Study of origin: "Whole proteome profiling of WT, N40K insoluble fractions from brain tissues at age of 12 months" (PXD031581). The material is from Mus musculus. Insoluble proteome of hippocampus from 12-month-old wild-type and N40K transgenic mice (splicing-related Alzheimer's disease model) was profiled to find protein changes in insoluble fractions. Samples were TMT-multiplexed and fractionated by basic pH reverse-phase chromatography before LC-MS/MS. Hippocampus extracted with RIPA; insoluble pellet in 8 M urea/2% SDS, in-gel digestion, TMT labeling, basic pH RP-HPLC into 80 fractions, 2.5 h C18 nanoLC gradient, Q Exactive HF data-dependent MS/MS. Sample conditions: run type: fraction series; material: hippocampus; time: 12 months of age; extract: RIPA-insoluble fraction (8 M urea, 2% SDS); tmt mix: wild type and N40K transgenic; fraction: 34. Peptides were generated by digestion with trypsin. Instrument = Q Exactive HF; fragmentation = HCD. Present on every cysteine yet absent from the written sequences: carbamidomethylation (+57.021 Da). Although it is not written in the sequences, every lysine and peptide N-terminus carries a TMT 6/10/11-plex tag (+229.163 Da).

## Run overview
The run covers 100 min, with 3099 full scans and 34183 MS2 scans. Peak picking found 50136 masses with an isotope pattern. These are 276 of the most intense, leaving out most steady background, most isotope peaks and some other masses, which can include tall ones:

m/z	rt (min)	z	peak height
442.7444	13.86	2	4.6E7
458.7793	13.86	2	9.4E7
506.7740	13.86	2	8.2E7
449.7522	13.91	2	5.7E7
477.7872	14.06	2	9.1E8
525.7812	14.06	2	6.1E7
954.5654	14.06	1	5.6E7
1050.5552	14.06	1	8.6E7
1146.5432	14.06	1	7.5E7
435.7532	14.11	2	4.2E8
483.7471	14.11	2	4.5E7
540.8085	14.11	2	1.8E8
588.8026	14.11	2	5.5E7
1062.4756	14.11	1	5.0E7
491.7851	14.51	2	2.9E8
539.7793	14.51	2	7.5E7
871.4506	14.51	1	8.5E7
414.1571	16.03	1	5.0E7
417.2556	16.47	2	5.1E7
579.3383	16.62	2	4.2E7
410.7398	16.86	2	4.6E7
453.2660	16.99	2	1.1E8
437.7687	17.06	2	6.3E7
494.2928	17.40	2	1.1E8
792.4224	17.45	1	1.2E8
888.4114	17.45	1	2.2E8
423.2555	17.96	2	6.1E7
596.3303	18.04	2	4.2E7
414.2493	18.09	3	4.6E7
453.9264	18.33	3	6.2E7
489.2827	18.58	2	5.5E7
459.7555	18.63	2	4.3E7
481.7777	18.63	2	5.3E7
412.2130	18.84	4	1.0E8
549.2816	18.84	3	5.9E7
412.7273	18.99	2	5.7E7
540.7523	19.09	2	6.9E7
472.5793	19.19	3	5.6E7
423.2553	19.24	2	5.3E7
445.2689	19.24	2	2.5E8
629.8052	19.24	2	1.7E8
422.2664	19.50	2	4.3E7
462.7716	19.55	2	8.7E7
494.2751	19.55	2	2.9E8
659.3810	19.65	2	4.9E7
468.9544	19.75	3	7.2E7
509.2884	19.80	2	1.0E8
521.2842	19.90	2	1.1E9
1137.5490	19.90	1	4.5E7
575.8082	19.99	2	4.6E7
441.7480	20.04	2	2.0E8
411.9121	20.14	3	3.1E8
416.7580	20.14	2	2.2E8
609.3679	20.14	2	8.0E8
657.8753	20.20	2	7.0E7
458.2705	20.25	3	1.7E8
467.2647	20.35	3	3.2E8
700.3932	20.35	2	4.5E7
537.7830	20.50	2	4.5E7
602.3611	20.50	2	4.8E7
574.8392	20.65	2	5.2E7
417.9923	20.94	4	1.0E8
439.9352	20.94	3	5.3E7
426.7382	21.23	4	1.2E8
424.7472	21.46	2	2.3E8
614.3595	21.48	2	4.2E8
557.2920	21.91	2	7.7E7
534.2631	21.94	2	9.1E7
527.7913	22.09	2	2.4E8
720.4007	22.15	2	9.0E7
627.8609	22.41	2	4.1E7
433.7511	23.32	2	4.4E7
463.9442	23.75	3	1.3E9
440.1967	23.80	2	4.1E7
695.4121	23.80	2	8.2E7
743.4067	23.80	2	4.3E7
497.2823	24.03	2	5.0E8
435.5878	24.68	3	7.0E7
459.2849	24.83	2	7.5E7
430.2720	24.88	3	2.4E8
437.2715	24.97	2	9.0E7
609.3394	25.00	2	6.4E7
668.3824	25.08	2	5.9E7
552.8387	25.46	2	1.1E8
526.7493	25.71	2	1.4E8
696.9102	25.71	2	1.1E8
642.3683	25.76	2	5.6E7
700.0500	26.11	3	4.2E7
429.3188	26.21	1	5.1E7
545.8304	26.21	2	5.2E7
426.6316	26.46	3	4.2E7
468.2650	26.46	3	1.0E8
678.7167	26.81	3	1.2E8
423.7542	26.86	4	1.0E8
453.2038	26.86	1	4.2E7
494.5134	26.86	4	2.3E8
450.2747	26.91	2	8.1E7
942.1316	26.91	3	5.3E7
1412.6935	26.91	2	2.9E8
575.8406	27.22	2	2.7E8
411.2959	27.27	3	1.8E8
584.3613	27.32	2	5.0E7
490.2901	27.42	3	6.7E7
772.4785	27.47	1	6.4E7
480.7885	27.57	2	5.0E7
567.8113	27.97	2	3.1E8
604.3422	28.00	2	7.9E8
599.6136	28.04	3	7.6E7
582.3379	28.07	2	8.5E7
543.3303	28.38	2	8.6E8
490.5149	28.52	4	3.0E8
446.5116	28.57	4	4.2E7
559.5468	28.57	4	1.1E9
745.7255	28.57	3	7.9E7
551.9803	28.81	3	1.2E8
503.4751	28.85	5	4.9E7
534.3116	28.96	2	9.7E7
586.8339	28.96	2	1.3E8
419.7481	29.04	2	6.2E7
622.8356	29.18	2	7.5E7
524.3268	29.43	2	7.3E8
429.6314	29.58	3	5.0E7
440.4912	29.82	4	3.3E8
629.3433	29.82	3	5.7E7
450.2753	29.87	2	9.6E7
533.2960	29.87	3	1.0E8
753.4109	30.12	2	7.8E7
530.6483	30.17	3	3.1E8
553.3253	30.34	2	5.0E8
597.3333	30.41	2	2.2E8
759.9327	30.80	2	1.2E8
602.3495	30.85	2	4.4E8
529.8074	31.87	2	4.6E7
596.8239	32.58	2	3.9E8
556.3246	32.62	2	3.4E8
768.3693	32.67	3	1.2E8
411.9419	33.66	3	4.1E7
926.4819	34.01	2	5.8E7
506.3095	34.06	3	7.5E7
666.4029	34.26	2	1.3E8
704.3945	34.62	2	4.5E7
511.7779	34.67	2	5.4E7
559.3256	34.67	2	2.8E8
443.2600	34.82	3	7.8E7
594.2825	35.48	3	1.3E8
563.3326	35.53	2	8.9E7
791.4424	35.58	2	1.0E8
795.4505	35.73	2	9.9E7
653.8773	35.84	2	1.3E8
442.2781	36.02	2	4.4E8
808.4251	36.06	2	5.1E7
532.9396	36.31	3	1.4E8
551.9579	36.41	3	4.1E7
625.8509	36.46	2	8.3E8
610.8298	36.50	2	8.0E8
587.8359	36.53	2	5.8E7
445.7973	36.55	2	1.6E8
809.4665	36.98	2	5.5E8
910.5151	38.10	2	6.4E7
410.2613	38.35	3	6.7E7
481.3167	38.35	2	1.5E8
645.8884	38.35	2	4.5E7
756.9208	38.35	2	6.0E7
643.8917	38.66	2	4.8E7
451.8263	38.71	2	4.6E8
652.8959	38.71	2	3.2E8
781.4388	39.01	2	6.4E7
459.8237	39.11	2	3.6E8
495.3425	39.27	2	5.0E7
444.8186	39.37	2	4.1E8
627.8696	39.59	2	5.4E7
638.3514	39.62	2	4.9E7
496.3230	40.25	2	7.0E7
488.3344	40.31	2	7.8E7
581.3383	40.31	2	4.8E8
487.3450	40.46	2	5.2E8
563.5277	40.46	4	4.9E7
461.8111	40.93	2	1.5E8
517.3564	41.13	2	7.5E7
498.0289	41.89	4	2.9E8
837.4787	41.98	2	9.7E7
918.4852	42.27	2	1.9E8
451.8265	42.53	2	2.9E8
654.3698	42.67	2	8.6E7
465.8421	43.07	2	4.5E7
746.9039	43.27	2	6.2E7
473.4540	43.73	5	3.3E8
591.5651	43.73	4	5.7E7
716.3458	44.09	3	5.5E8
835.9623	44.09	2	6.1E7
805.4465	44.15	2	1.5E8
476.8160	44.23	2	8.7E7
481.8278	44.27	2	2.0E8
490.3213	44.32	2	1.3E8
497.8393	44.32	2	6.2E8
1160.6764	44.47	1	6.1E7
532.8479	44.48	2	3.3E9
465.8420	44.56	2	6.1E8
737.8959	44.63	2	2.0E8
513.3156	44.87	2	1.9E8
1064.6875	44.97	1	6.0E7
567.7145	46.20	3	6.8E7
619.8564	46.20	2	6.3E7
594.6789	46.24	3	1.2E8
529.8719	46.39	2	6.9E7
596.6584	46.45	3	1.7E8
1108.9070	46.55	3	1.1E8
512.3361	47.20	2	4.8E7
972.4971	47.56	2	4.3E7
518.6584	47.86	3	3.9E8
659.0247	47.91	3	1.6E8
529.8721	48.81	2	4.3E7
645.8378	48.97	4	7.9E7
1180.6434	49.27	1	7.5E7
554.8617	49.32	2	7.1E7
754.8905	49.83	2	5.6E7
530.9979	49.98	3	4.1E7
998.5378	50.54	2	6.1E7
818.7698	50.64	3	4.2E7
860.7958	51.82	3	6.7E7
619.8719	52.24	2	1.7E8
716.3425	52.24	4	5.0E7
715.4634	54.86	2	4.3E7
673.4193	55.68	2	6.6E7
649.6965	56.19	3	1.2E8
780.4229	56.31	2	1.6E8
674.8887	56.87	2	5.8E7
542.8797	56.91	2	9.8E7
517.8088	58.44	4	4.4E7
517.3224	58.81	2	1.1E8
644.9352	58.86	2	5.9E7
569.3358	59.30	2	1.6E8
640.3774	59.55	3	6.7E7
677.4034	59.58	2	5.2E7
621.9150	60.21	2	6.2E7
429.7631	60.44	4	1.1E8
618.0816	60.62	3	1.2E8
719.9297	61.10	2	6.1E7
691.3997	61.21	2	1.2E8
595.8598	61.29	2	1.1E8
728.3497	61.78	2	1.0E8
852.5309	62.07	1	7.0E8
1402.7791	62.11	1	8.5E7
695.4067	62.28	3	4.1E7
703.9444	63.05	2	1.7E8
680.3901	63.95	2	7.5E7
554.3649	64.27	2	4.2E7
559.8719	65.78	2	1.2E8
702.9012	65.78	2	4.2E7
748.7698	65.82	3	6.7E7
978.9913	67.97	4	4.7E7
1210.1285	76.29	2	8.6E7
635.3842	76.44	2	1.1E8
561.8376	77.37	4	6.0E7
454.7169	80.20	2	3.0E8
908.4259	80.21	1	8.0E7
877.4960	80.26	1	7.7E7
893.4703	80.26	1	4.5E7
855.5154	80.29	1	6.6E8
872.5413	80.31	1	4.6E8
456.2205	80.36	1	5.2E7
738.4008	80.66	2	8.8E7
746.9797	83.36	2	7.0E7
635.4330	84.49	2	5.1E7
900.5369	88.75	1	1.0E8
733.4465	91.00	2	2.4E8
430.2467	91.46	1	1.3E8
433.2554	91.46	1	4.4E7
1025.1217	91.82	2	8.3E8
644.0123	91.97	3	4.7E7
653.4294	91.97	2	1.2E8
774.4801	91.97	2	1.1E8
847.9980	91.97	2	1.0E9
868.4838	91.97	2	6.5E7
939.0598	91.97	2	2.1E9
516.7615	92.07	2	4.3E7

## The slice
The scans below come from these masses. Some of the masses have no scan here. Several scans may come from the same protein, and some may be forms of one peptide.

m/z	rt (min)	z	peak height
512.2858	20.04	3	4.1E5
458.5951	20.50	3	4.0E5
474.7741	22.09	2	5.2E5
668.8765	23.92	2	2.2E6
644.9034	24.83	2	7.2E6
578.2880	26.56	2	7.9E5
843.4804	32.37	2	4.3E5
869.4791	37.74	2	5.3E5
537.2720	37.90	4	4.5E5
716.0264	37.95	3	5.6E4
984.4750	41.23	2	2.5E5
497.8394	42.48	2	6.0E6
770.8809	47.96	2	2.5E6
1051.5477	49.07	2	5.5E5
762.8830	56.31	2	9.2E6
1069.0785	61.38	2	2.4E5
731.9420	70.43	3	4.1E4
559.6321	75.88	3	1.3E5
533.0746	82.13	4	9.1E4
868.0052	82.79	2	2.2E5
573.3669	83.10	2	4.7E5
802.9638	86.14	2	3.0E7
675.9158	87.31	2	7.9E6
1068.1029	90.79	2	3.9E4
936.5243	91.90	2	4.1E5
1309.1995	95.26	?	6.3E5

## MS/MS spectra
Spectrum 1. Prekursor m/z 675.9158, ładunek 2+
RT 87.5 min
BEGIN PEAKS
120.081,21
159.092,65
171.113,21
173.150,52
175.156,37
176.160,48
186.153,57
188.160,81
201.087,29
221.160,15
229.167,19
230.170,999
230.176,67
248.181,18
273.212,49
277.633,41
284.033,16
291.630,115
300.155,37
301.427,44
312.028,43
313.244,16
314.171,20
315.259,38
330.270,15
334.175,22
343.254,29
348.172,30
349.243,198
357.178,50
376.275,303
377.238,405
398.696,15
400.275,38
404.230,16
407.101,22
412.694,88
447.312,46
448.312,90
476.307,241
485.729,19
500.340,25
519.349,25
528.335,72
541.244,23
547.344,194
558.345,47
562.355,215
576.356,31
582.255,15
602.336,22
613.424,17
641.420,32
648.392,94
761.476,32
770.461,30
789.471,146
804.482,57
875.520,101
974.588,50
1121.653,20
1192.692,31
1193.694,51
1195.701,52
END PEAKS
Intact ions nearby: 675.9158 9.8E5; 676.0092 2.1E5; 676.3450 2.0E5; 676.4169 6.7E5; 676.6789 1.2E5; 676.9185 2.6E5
Explained peaks: 120.08 (imm(F)) | 159.09 (imm(W)) | 171.11 (internal VA) | 201.09 (internal AE) | 230.17 (cleaved tag) | 300.16 (internal VAE) | 314.17 (internal AEL) | 349.24 (a1) | 376.28 (y1) | 377.24 (b1) | 448.31 (a2) | 476.31 (b2) | 519.35 (a3) | 547.34 (b3) | 562.36 (y2) | 761.48 (a5) | 789.47 (b5) | 804.48 (y4) | 875.52 (y5) | 974.59 (y6)
Best hit: FVAELWK (firm)

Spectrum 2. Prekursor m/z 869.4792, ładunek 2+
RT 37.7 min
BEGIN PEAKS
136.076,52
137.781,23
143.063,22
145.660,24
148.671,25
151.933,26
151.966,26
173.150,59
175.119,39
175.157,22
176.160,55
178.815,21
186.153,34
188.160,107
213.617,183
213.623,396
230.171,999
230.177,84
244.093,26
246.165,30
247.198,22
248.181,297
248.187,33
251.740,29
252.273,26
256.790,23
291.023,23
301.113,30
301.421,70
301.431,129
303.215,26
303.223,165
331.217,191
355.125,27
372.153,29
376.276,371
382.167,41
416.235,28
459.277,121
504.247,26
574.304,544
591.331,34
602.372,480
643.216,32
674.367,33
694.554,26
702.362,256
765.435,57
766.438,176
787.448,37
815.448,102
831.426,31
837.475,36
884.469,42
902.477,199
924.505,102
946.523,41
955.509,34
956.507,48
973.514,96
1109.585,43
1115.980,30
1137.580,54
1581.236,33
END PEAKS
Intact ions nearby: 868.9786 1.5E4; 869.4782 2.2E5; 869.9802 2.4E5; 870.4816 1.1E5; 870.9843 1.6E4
Explained peaks: 136.08 (imm(Y)) | 230.17 (cleaved tag) | 244.09 (internal QD) | 303.22 (a1) | 331.22 (b1) | 372.15 (internal QDQ) | 376.28 (y1) | 459.28 (b2) | 574.30 (b3) | 602.37 (y3) | 674.37 (a4) | 702.36 (b4) | 765.44 (y4) | 787.45 (a5) | 815.45 (b5) | 884.47 (b6-H2O) | 902.48 (b6) | 955.51 (b7-H2O) | 973.51 (b7)
Best hit: TQDQLSAYPEK (firm)

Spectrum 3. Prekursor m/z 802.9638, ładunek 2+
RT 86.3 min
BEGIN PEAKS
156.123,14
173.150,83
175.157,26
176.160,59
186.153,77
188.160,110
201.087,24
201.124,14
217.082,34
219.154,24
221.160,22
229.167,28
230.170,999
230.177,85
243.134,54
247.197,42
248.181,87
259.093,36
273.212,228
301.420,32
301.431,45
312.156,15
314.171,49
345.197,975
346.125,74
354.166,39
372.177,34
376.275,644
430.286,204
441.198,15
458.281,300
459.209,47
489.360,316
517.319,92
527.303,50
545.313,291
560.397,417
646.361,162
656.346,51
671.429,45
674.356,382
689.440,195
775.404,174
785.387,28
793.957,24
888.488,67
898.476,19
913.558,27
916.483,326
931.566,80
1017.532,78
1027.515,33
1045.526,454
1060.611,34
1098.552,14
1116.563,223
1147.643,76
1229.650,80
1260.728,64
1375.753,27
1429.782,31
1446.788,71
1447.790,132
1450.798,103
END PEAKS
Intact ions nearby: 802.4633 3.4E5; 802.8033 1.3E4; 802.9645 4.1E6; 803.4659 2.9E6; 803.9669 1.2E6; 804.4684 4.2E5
Explained peaks: 201.09 (internal EA) | 201.12 (internal LS) | 217.08 (internal SE) | 230.17 (cleaved tag) | 243.13 (internal EL) | 259.09 (internal EE) | 314.17 (internal LEA) | 345.20 (b1) | 346.13 (internal SEE) | 354.17 (internal EEL-H2O) | 372.18 (internal EEL) | 376.28 (y1) | 430.29 (a2) | 458.28 (b2) | 459.21 (internal LSEE) | 489.36 (y2) | 517.32 (a3) | 527.30 (b3-H2O) | 545.31 (b3) | 560.40 (y3) | 646.36 (a4) | 656.35 (b4-H2O) | 671.43 (y4-H2O) | 674.36 (b4) | 689.44 (y4) | 785.39 (b5-H2O) | 793.96 (precursor-H2O^2) | 888.49 (a6) | 898.48 (b6-H2O) | 913.56 (y6-H2O) | 916.48 (b6) | 931.57 (y6) | 1017.53 (a7) | 1027.52 (b7-H2O) | 1045.53 (b7) | 1060.61 (y7) | 1098.55 (b8-H2O) | 1116.56 (b8) | 1147.64 (y8) | 1229.65 (b9) | 1260.73 (y9)
Best hit: DLSEELEALK (firm)

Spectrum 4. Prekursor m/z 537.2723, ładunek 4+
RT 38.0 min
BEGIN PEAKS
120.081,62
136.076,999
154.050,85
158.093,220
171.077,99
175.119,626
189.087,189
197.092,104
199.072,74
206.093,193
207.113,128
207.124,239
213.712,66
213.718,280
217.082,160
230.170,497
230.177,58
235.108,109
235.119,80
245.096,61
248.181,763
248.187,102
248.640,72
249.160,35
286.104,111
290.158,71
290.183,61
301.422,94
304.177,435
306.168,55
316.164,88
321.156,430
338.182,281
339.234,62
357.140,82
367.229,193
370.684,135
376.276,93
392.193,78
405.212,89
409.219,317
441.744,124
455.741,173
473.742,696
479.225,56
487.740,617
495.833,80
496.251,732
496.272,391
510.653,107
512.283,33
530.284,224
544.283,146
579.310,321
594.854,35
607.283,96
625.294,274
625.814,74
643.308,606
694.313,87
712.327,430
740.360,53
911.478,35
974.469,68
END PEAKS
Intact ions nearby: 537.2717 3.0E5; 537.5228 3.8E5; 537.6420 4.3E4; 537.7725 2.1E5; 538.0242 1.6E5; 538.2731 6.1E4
Explained peaks: 136.08 (imm(Y)) | 158.09 (y1-NH3) | 175.12 (y1) | 189.09 (internal SE-CO) | 199.07 (internal SE-H2O) | 207.11 (internal YA-CO) | 207.12 (internal PH-CO) | 217.08 (internal SE) | 230.17 (cleaved tag) | 235.11 (internal YA) | 235.12 (internal PH) | 245.10 (internal M(ox)P) | 248.64 (b2^2) | 321.16 (y2-NH3) | 338.18 (y2) | 339.23 (a1) | 367.23 (b1) | 370.68 (b4^2) | 392.19 (y3-NH3) | 409.22 (y3) | 479.23 (y4-NH3) | 487.74 (b6^2) | 496.25 (y4) | 496.27 (b2) | 544.28 (b7^2) | 579.31 (b3-CH4SO) | 607.28 (y5-H2O) | 625.29 (y5) | 625.81 (b8^2) | 643.31 (b3) | 694.31 (y6-H2O) | 712.33 (y6) | 740.36 (b4) | 974.47 (b6)
Best hit: HEM(ox)PPHIYAISESAYR (firm)

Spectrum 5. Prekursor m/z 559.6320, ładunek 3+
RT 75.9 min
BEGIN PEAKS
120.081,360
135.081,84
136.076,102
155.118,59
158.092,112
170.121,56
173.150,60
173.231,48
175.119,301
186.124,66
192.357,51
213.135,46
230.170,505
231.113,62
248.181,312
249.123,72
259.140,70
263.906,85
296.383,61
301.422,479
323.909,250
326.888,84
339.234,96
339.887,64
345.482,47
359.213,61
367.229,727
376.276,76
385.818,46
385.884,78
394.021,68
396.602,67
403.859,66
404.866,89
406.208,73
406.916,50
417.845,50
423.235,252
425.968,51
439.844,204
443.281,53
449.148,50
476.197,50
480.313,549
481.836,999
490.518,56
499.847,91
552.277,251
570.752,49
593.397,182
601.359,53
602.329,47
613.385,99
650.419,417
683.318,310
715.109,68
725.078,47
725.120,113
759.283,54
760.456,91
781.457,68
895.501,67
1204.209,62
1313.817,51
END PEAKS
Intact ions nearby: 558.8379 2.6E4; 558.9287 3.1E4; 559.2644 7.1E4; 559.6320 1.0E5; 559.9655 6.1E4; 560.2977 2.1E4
Explained peaks: 120.08 (imm(F)) | 158.09 (y1-NH3) | 175.12 (y1) | 230.17 (cleaved tag) | 231.11 (internal FT-H2O) | 249.12 (internal FT) | 259.14 (y2-NH3) | 339.23 (a1) | 367.23 (b1) | 406.21 (y3-NH3) | 423.24 (y3) | 476.20 (internal MNVM) | 480.31 (b2) | 552.28 (y4) | 593.40 (b3) | 650.42 (b4) | 683.32 (y5) | 781.46 (b5) | 895.50 (b6)
Best hit: HLLGMNVMEFTR (firm)

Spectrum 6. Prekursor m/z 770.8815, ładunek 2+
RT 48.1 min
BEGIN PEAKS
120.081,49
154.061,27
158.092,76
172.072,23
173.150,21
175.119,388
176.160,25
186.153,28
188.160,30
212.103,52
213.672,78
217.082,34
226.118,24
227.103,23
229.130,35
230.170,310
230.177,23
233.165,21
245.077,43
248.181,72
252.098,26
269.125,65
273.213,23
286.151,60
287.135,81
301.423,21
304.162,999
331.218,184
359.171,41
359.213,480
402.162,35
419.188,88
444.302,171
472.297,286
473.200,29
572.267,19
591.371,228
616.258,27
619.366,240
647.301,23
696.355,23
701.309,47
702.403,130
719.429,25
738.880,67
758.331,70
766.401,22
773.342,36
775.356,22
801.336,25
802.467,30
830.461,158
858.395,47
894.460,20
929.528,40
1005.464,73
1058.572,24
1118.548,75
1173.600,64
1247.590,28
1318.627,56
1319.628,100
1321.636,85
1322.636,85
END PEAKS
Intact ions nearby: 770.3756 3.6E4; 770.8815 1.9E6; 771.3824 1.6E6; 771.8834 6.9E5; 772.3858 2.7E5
Explained peaks: 120.08 (imm(F)) | 158.09 (y1-NH3) | 175.12 (y1) | 217.08 (internal ED-CO) | 230.17 (cleaved tag) | 245.08 (internal ED) | 286.15 (y2-H2O) | 287.14 (y2-NH3) | 304.16 (y2) | 331.22 (a1) | 359.21 (b1) | 402.16 (y3-NH3) | 419.19 (y3) | 444.30 (a2) | 472.30 (b2) | 591.37 (a3) | 619.37 (b3) | 647.30 (y5) | 702.40 (b4-CH4SO) | 738.88 (precursor-CH4SO^2) | 758.33 (y6-NH3) | 766.40 (b4) | 775.36 (y6) | 830.46 (b5-CH4SO) | 858.40 (y7-CH4SO) | 894.46 (b5) | 929.53 (b6-CH4SO) | 1005.46 (y8-CH4SO) | 1058.57 (b7-CH4SO) | 1118.55 (y9-CH4SO) | 1173.60 (b8-CH4SO)
Best hit: EIFM(ox)QVEDER (firm)

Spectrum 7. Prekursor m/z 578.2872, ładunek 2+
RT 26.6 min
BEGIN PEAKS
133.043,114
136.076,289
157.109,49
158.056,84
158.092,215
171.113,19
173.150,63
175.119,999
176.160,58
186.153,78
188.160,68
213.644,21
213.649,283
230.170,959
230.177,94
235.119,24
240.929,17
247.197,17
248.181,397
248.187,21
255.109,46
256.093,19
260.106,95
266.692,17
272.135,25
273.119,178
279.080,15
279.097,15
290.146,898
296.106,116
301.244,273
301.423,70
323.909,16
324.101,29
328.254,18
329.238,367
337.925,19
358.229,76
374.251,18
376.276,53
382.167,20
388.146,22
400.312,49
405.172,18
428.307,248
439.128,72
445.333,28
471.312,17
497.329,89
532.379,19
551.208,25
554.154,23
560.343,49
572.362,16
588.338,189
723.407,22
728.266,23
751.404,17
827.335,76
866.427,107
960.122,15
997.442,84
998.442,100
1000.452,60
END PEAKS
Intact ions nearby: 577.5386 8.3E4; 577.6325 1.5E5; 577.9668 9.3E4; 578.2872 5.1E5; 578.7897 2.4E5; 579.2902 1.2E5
Explained peaks: 133.04 (imm(C(cam))) | 136.08 (imm(Y)) | 157.11 (y1-H2O) | 158.09 (y1-NH3) | 175.12 (y1) | 230.17 (cleaved tag) | 260.11 (internal VC) | 272.14 (y2-H2O) | 273.12 (y2-NH3) | 279.10 (internal YD) | 290.15 (y2) | 296.11 (internal CY-CO) | 301.24 (a1) | 324.10 (internal CY) | 329.24 (b1) | 388.15 (y3-NH3) | 400.31 (a2) | 405.17 (y3) | 428.31 (b2) | 439.13 (internal CYD) | 551.21 (y4-NH3) | 554.15 (internal CYDD) | 560.34 (a3) | 588.34 (b3) | 723.41 (a4) | 728.27 (y5) | 751.40 (b4) | 827.34 (y6) | 866.43 (b5)
Best hit: VVCYDDR (firm)

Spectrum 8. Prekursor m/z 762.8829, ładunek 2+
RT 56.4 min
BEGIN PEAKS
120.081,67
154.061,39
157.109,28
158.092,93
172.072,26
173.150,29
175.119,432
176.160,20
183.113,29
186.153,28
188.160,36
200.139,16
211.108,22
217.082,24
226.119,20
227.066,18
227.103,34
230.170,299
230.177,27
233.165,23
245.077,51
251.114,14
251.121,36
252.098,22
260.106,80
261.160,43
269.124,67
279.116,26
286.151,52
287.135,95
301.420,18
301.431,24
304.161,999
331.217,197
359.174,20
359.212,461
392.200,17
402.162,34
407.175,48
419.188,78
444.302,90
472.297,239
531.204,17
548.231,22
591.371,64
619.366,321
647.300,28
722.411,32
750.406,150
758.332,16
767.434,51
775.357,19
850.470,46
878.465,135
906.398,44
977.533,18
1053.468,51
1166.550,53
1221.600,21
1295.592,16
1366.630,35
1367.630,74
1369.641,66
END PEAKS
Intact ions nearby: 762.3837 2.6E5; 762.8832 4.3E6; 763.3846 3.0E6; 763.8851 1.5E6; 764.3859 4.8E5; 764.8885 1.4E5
Compared with scan 6, the neutral mass is about 16.00 Da lighter. The peaks in common include that scan's b1, b2, b3, y1, y2, y3, y5 and y6. Moved by the same mass: scan 6's b4 to 750.41, b5 to 878.47.
Explained peaks: 120.08 (imm(F)) | 157.11 (y1-H2O) | 158.09 (y1-NH3) | 175.12 (y1) | 217.08 (internal ED-CO) | 227.07 (internal ED-H2O) | 230.17 (cleaved tag) | 233.17 (internal IF-CO) | 245.08 (internal ED) | 251.12 (internal FM-CO) | 260.11 (internal MQ) | 261.16 (internal IF) | 279.12 (internal FM) | 286.15 (y2-H2O) | 287.14 (y2-NH3) | 304.16 (y2) | 331.22 (a1) | 359.17 (internal MQV) | 359.21 (b1) | 392.20 (internal IFM) | 402.16 (y3-NH3) | 407.18 (internal FMQ) | 419.19 (y3) | 444.30 (a2) | 472.30 (b2) | 531.20 (y4-NH3) | 548.23 (y4) | 591.37 (a3) | 619.37 (b3) | 647.30 (y5) | 722.41 (a4) | 750.41 (b4) | 758.33 (y6-NH3) | 775.36 (y6) | 850.47 (a5) | 878.47 (b5) | 906.40 (y7) | 977.53 (b6) | 1053.47 (y8) | 1166.55 (y9) | 1221.60 (b8)
Best hit: EIFMQVEDER (firm)

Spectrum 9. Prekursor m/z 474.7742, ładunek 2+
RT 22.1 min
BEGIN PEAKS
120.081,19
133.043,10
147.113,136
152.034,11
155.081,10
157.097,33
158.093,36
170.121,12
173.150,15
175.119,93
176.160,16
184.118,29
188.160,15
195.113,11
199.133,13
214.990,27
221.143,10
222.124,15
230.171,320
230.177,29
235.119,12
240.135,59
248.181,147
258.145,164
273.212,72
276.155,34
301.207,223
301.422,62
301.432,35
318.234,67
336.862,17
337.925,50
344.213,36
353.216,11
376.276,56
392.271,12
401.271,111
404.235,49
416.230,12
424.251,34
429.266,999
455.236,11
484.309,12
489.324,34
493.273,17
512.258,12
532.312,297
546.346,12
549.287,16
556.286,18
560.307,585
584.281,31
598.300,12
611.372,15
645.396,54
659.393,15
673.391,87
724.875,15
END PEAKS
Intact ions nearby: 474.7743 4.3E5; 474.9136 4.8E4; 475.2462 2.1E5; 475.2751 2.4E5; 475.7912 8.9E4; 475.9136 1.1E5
Explained peaks: nothing assigned
Best hit: not identified

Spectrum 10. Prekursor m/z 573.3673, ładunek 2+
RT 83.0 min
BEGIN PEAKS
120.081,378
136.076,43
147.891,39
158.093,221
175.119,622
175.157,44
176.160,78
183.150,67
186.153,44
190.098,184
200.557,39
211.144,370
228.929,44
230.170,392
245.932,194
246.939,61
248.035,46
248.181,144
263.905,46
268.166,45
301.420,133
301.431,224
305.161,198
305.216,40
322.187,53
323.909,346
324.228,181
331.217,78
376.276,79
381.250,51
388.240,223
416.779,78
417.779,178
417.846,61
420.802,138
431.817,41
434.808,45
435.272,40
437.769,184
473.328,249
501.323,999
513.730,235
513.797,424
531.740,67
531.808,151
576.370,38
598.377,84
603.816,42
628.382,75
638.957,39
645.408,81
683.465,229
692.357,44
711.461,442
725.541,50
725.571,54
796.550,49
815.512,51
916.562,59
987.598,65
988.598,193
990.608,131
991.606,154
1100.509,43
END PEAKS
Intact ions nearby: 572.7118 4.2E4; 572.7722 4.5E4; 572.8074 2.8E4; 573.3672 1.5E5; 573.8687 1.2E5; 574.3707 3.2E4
Explained peaks: 120.08 (imm(F)) | 158.09 (y1-NH3) | 175.12 (y1) | 230.17 (cleaved tag) | 268.17 (internal GLP) | 305.16 (y2-NH3) | 322.19 (y2) | 324.23 (internal LPL) | 331.22 (b1) | 381.25 (internal GLPL) | 388.24 (b2) | 435.27 (y3) | 473.33 (a3) | 501.32 (b3) | 598.38 (b4) | 628.38 (y5-NH3) | 645.41 (y5) | 683.47 (a5) | 711.46 (b5) | 815.51 (y7)
Best hit: TGLPLIFR (firm)

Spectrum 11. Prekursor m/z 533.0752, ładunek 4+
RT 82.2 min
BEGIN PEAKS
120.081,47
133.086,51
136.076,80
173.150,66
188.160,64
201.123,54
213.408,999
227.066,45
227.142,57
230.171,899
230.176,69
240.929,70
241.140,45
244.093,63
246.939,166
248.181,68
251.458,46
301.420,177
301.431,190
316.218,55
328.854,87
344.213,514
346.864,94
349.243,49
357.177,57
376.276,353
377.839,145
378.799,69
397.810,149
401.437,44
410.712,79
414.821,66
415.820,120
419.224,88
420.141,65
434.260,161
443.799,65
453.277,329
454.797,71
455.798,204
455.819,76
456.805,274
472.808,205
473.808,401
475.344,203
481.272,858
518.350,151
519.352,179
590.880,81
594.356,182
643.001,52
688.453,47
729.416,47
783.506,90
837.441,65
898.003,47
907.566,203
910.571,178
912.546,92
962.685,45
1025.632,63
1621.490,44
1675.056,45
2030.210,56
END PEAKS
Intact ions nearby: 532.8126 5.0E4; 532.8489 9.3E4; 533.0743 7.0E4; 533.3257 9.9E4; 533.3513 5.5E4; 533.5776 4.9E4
Explained peaks: 120.08 (imm(F)) | 230.17 (cleaved tag) | 241.14 (b2^2) | 316.22 (a1) | 344.21 (b1) | 357.18 (internal LQD) | 376.28 (y1) | 410.71 (b5-NH3^2) | 419.22 (b5^2) | 453.28 (a2) | 481.27 (b2) | 594.36 (b3) | 837.44 (b5)
Best hit: NHLQDILEGFKK (good)

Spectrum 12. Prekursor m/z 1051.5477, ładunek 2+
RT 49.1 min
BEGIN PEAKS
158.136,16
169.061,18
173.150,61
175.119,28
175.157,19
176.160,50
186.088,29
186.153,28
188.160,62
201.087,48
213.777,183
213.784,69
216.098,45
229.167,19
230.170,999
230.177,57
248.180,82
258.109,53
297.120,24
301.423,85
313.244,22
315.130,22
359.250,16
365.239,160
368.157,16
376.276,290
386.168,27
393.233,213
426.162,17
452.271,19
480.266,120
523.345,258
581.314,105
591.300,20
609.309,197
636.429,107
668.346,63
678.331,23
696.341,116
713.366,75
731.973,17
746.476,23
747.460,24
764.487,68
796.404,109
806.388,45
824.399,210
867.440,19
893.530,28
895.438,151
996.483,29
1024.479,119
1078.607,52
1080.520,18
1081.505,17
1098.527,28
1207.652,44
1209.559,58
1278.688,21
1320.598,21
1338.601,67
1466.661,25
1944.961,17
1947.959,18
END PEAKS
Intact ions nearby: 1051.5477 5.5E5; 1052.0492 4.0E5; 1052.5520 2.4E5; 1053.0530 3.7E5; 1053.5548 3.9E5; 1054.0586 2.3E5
Explained peaks: 186.09 (internal GQ) | 201.09 (internal AE) | 216.10 (internal SQ) | 230.17 (cleaved tag) | 258.11 (internal QE) | 297.12 (internal EGQ-H2O) | 315.13 (internal EGQ) | 359.25 (y1-NH3) | 365.24 (a1) | 368.16 (internal QEQ-H2O) | 376.28 (y1) | 386.17 (internal QEQ) | 393.23 (b1) | 452.27 (a2) | 480.27 (b2) | 523.35 (y2) | 581.31 (a3) | 591.30 (b3-H2O) | 609.31 (b3) | 636.43 (y3) | 668.35 (a4) | 678.33 (b4-H2O) | 696.34 (b4) | 746.48 (y4-H2O) | 747.46 (y4-NH3) | 764.49 (y4) | 796.40 (a5) | 806.39 (b5-H2O) | 824.40 (b5) | 867.44 (a6) | 893.53 (y5) | 895.44 (b6) | 996.48 (a7) | 1024.48 (b7) | 1078.61 (y7) | 1081.51 (b8) | 1207.65 (y8) | 1209.56 (b9) | 1278.69 (y9) | 1320.60 (b10-H2O) | 1338.60 (b10) | 1466.66 (b11)
Best hit: YSESQAEGQEQLFK (firm)

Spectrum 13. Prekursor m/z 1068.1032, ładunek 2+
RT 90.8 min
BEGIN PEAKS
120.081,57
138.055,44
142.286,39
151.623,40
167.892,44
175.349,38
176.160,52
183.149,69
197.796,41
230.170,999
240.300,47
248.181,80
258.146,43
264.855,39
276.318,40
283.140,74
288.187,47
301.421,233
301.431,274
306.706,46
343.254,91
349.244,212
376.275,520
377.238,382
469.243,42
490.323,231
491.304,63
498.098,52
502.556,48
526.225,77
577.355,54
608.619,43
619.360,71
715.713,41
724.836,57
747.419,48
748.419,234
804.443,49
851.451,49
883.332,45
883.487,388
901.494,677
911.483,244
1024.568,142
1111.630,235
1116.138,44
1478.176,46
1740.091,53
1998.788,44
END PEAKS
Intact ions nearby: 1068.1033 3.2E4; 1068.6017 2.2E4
Explained peaks: 120.08 (imm(F)) | 230.17 (cleaved tag) | 283.14 (internal PGQ) | 349.24 (a1) | 376.28 (y1) | 377.24 (b1) | 490.32 (b2) | 491.30 (y2) | 526.23 (internal PGQQD) | 577.36 (b3) | 619.36 (y3) | 747.42 (y4) | 748.42 (b5) | 804.44 (y5) | 883.49 (y6-H2O) | 901.49 (y6) | 911.48 (b6) | 1024.57 (b7) | 1111.63 (y8)
Best hit: FLSNGYIPIPGQQDK (firm)

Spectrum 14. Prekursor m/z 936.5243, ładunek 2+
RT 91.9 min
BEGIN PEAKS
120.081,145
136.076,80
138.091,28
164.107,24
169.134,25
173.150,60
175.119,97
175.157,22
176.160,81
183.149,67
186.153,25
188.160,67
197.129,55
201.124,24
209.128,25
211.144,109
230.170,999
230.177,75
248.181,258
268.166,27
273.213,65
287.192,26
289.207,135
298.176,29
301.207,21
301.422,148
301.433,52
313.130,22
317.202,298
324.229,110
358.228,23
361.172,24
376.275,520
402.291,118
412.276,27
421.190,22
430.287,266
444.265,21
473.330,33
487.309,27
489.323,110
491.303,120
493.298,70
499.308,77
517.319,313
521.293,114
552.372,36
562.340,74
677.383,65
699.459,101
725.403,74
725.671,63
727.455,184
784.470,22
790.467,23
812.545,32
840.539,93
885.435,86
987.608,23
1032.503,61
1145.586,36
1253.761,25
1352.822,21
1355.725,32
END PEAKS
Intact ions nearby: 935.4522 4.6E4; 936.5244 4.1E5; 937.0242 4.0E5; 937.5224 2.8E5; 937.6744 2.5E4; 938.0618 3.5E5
Explained peaks: 120.08 (imm(F)) | 136.08 (imm(Y)) | 183.15 (internal PL-CO) | 201.12 (internal LS) | 211.14 (internal PL) | 230.17 (cleaved tag) | 289.21 (a1) | 298.18 (internal LSP) | 317.20 (b1) | 324.23 (internal PLL) | 376.28 (y1) | 402.29 (a2) | 412.28 (b2-H2O) | 421.19 (internal LFC) | 430.29 (b2) | 489.32 (a3) | 491.30 (y2) | 499.31 (b3-H2O) | 517.32 (b3) | 562.34 (y3) | 699.46 (a5) | 725.40 (y4) | 727.46 (b5) | 812.55 (a6) | 840.54 (b6) | 885.44 (y5) | 987.61 (b7) | 1032.50 (y6) | 1145.59 (y7) | 1355.73 (y9)
Best hit: SLSPLLFCYADK (firm)

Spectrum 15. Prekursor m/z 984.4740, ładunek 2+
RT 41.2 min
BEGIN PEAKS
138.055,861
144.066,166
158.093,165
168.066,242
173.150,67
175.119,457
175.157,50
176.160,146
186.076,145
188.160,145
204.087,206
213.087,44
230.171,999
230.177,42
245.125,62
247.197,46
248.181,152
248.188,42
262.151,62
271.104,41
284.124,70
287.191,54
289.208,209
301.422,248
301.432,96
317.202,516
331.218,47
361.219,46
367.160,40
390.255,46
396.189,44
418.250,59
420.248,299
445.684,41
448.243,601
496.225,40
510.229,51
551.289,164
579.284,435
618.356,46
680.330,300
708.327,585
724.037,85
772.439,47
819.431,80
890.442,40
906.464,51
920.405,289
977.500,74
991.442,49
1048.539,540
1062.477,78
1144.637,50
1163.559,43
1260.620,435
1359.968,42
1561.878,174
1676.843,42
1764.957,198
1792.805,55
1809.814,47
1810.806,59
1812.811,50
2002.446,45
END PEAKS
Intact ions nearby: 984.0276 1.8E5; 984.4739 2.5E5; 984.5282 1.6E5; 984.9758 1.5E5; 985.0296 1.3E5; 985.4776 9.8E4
Explained peaks: 158.09 (y1-NH3) | 175.12 (y1) | 213.09 (internal PD) | 230.17 (cleaved tag) | 245.13 (y2-NH3) | 262.15 (y2) | 284.12 (internal PDA) | 289.21 (a1) | 317.20 (b1) | 361.22 (y3) | 420.25 (a2) | 448.24 (b2) | 551.29 (a3) | 579.28 (b3) | 618.36 (y6) | 680.33 (a4) | 708.33 (b4) | 819.43 (y9) | 906.46 (y10) | 920.41 (b6) | 977.50 (y11) | 991.44 (b7) | 1048.54 (y12) | 1062.48 (b8) | 1163.56 (y13) | 1260.62 (y14)
Best hit: SMMEPDAASGGSGSLVSR (firm)

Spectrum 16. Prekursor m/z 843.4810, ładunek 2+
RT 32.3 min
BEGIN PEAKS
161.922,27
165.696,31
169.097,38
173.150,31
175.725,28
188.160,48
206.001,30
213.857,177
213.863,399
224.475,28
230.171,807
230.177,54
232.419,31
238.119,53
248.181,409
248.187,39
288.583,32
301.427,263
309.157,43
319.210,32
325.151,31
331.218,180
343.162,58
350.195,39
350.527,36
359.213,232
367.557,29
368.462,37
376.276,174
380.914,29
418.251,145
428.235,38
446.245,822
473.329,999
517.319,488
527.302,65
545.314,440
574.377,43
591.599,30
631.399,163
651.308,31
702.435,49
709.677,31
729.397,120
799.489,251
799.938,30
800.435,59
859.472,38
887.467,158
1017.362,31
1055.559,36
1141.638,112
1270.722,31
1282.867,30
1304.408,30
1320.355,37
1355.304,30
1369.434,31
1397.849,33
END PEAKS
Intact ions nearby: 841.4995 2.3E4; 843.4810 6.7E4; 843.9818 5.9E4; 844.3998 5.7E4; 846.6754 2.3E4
Explained peaks: 169.10 (internal PA) | 230.17 (cleaved tag) | 331.22 (a1) | 343.16 (internal PSAS) | 359.21 (b1) | 376.28 (y1) | 418.25 (a2) | 428.24 (b2-H2O) | 446.25 (b2) | 473.33 (y2) | 517.32 (a3) | 527.30 (b3-H2O) | 545.31 (b3) | 574.38 (y3) | 631.40 (y4) | 702.44 (y5) | 729.40 (b5) | 799.49 (y6) | 800.44 (b6) | 859.47 (a7) | 887.47 (b7) | 1055.56 (b9) | 1141.64 (y10)
Best hit: ESVPSASPAGTPK (firm)

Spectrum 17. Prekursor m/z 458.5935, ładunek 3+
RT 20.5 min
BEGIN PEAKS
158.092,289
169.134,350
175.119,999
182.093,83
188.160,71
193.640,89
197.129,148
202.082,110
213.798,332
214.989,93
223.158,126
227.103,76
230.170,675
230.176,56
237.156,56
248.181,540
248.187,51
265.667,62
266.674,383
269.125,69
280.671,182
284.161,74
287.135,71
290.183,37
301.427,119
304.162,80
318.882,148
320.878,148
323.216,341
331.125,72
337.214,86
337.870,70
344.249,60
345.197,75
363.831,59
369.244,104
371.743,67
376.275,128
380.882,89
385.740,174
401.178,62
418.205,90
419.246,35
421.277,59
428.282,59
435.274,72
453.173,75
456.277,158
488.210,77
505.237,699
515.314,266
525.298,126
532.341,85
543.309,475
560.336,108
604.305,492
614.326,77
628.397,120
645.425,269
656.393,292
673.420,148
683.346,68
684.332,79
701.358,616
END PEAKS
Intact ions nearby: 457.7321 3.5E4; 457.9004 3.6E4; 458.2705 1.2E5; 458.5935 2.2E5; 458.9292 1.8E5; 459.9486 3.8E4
Explained peaks: 158.09 (y1-NH3) | 169.13 (internal PV-CO) | 175.12 (y1) | 193.64 (b1^2) | 197.13 (internal PV) | 202.08 (internal SN) | 230.17 (cleaved tag) | 237.16 (b2^2) | 280.67 (b3^2) | 284.16 (internal PVS) | 287.14 (y2-NH3) | 304.16 (y2) | 331.13 (internal SNE) | 337.21 (b4^2) | 385.74 (b5^2) | 401.18 (y3-NH3) | 418.21 (y3) | 435.27 (b6^2) | 456.28 (b2-NH3) | 488.21 (y4-NH3) | 505.24 (y4) | 532.34 (a3) | 543.31 (b3-NH3) | 560.34 (b3) | 604.31 (y5) | 645.43 (a4) | 656.39 (b4-NH3) | 673.42 (b4) | 683.35 (y6-H2O) | 684.33 (y6-NH3) | 701.36 (y6)
Best hit: RSSLPVSNER (good)

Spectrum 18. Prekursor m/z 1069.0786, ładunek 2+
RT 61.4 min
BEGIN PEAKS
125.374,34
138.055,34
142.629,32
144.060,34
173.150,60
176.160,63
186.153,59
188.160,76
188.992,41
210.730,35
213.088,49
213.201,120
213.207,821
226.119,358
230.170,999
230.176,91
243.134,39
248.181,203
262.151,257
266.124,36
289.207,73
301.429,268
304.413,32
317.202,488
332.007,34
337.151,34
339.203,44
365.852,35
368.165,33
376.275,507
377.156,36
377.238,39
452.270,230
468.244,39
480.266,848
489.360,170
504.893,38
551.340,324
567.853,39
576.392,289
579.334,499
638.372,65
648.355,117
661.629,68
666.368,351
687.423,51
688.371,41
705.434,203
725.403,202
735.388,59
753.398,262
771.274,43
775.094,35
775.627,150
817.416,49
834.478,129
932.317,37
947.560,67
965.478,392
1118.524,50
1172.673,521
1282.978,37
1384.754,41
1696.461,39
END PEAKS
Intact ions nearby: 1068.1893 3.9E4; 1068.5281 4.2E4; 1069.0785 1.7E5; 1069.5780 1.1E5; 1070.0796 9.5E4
Explained peaks: 213.09 (internal PD) | 226.12 (internal PQ) | 230.17 (cleaved tag) | 243.13 (internal LE) | 289.21 (a1) | 317.20 (b1) | 339.20 (internal PQL) | 376.28 (y1) | 452.27 (a2) | 468.24 (internal PQLE) | 480.27 (b2) | 489.36 (y2) | 551.34 (a3) | 576.39 (y3) | 579.33 (b3) | 638.37 (a4) | 648.36 (b4-H2O) | 666.37 (b4) | 687.42 (y4-H2O) | 705.43 (y4) | 725.40 (a5) | 735.39 (b5-H2O) | 753.40 (b5) | 834.48 (y5) | 947.56 (y6) | 965.48 (b7) | 1172.67 (y8) | 1384.75 (y10)
Best hit: SYVSSPDPQLEESLK (firm)

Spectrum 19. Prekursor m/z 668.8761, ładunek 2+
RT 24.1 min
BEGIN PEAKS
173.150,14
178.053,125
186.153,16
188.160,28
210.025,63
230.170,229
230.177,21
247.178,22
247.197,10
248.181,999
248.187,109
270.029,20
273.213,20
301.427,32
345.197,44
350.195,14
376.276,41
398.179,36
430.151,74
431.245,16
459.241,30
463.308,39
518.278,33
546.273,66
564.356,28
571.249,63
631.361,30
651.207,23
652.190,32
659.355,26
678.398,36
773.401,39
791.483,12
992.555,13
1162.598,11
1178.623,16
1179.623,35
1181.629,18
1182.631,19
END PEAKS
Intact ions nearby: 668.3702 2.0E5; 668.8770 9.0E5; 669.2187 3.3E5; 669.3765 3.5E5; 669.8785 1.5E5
Explained peaks: 230.17 (cleaved tag) | 345.20 (b1) | 376.28 (y1) | 431.25 (a2) | 459.24 (b2) | 463.31 (y2) | 518.28 (a3) | 546.27 (b3) | 564.36 (y3) | 631.36 (a4) | 659.36 (b4) | 678.40 (y4) | 773.40 (b5) | 791.48 (y5) | 992.56 (y7)
Best hit: DNSINTSK (firm)

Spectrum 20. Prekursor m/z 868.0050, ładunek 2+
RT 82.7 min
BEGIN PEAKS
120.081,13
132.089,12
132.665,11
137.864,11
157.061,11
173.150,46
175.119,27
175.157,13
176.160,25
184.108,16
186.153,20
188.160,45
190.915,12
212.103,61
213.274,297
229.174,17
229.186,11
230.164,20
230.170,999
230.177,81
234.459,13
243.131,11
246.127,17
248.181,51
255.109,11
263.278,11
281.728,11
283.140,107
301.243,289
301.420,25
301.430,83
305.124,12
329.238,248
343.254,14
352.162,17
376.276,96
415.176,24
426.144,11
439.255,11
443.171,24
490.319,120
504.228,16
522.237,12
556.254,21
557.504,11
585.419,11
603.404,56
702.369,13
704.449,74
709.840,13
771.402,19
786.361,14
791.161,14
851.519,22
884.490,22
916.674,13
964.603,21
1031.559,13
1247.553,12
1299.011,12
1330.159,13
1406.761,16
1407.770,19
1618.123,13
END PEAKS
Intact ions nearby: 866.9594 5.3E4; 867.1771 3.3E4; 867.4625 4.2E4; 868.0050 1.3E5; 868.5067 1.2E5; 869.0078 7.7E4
Explained peaks: 120.08 (imm(F)) | 230.17 (cleaved tag) | 283.14 (internal PNA) | 301.24 (a1) | 329.24 (b1) | 376.28 (y1) | 443.17 (internal PNAC) | 490.32 (y2) | 522.24 (internal CLFT) | 556.25 (internal PNACL) | 603.40 (y3) | 704.45 (y4) | 771.40 (b5) | 851.52 (y5) | 884.49 (b6) | 964.60 (y6) | 1031.56 (b7) | 1406.76 (y10) | 1407.77 (y10 iso1)
Best hit: VPNACLFTINK (firm)

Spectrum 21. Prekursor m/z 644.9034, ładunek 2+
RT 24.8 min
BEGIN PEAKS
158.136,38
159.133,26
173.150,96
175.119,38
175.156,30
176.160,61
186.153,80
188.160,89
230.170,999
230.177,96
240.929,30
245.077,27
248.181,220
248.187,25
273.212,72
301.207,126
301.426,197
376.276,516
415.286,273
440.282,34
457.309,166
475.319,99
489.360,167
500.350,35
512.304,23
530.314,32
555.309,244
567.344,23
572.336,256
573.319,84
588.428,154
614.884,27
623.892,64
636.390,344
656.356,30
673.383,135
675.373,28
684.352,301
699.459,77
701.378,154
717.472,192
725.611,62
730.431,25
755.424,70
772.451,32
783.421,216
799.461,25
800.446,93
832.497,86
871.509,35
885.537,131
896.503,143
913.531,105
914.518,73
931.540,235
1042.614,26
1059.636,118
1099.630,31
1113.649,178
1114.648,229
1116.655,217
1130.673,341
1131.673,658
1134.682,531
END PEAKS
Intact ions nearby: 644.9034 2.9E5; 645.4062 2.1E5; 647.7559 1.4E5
Explained peaks: 230.17 (cleaved tag) | 273.21 (a1) | 301.21 (b1) | 376.28 (y1) | 440.28 (b2-NH3) | 457.31 (b2) | 489.36 (y2) | 555.31 (b3-NH3) | 572.34 (b3) | 588.43 (y3) | 636.39 (precursor-NH3^2) | 673.38 (a4) | 684.35 (b4-NH3) | 699.46 (y4-H2O) | 701.38 (b4) | 717.47 (y4) | 772.45 (a5) | 783.42 (b5-NH3) | 800.45 (b5) | 832.50 (y5) | 885.54 (a6) | 896.50 (b6-NH3) | 913.53 (b6)
Best hit: ARDEVIK (firm)

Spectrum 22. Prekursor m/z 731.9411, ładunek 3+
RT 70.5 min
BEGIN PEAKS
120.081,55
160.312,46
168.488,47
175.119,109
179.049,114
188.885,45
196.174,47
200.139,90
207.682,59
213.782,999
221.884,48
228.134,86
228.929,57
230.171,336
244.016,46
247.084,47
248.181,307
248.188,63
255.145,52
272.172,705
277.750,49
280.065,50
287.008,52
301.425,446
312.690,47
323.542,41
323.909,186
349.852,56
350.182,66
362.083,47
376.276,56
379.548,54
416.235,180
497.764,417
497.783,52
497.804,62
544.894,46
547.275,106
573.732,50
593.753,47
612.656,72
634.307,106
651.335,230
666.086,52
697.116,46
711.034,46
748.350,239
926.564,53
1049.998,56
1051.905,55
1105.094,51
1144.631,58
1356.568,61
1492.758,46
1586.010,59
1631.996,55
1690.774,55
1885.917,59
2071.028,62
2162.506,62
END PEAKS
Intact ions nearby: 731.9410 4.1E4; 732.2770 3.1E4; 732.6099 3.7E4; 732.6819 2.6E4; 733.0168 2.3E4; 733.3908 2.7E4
Explained peaks: nothing assigned
Best hit: unidentified

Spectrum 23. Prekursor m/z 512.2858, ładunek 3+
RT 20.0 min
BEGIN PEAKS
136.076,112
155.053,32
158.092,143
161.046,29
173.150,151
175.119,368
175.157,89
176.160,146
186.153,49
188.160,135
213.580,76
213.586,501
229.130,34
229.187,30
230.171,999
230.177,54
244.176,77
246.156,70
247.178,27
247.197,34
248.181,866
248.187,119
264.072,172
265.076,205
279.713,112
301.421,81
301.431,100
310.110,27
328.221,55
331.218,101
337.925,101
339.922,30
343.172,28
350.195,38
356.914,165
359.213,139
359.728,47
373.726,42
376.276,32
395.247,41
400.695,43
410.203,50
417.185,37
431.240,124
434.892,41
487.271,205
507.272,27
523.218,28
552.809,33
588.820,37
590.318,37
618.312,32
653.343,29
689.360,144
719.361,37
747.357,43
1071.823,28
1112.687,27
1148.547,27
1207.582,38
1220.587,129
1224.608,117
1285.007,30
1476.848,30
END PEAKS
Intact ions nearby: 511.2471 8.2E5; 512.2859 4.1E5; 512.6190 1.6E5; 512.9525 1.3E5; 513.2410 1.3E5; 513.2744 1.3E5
Explained peaks: 158.09 (y1-NH3) | 175.12 (y1) | 229.13 (y2-NH3) | 230.17 (cleaved tag) | 246.16 (y2) | 331.22 (a1) | 343.17 (y3-NH3) | 350.20 (y7^3) | 359.21 (b1) | 431.24 (y4) | 487.27 (b2) | 552.81 (b5^2) | 588.82 (y8^2) | 590.32 (a3) | 618.31 (b3) | 719.36 (a4) | 747.36 (b4)
Best hit: EQMEKANAR (good)

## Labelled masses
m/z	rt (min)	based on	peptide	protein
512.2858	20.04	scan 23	EQMEKANAR	Myh10
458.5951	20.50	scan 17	RSSLPVSNER	Vps13d
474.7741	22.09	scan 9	unlabelled	-
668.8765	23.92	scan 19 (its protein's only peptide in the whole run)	DNSINTSK	Vcan (rests on one peptide)
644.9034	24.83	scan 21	ARDEVIK	Myh10
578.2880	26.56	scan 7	VVCYDDR	Zc3h12c (or a close relative)
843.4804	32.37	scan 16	ESVPSASPAGTPK	Vps13d
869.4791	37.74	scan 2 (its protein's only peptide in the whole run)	TQDQLSAYPEK	Trappc8 (rests on one peptide)
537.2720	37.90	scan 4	HEM(ox)PPHIYAISESAYR	Myh10
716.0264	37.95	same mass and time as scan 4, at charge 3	HEM(ox)PPHIYAISESAYR	Myh10
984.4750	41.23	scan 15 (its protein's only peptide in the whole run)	SMMEPDAASGGSGSLVSR	Sowaha (rests on one peptide)
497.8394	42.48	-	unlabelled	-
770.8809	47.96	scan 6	EIFM(ox)QVEDER	Myh10
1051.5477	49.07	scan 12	YSESQAEGQEQLFK	Vps13d
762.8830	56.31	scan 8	EIFMQVEDER	Myh10
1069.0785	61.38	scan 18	SYVSSPDPQLEESLK	Zc3h12c
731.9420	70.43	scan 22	unlabelled	-
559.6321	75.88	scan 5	HLLGMNVMEFTR	Myh10
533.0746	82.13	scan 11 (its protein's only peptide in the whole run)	NHLQDILEGFKK	Krt84 (or a close relative), a contaminant (rests on one peptide)
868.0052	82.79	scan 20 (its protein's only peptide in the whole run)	VPNACLFTINK	Polr2j (rests on one peptide)
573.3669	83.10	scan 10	TGLPLIFR	Vps13d
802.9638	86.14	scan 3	DLSEELEALK	Myh10
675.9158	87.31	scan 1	FVAELWK	Myh10
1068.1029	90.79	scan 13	FLSNGYIPIPGQQDK	Myh10
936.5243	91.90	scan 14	SLSPLLFCYADK	Vps13d
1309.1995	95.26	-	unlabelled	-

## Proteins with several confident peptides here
- Scans 1, 3, 4, 5, 6, 8, 13, 21 and 23: 8 peptides of Myosin-10 (Myh10, Q61879). These scans cover residues 148-163, 309-323, 383-394, 614-620, 1143-1152, 1639-1645, 1853-1862 and 1870-1878 of its 1976 residues.
- Scans 7 and 18: 2 peptides of Probable ribonuclease ZC3H12C (Zc3h12c, Q5DTV4). These scans cover residues 332-338 and 648-662 of its 884 residues. 1 of the peptides could also come from a close relative.
- Scans 10, 12, 14, 16 and 17: 5 peptides of Vacuolar protein sorting 13D (Vps13d, B1ART2). These scans cover residues 2074-2086, 2453-2462, 3291-3298, 3318-3329 and 4245-4258 of its 4390 residues.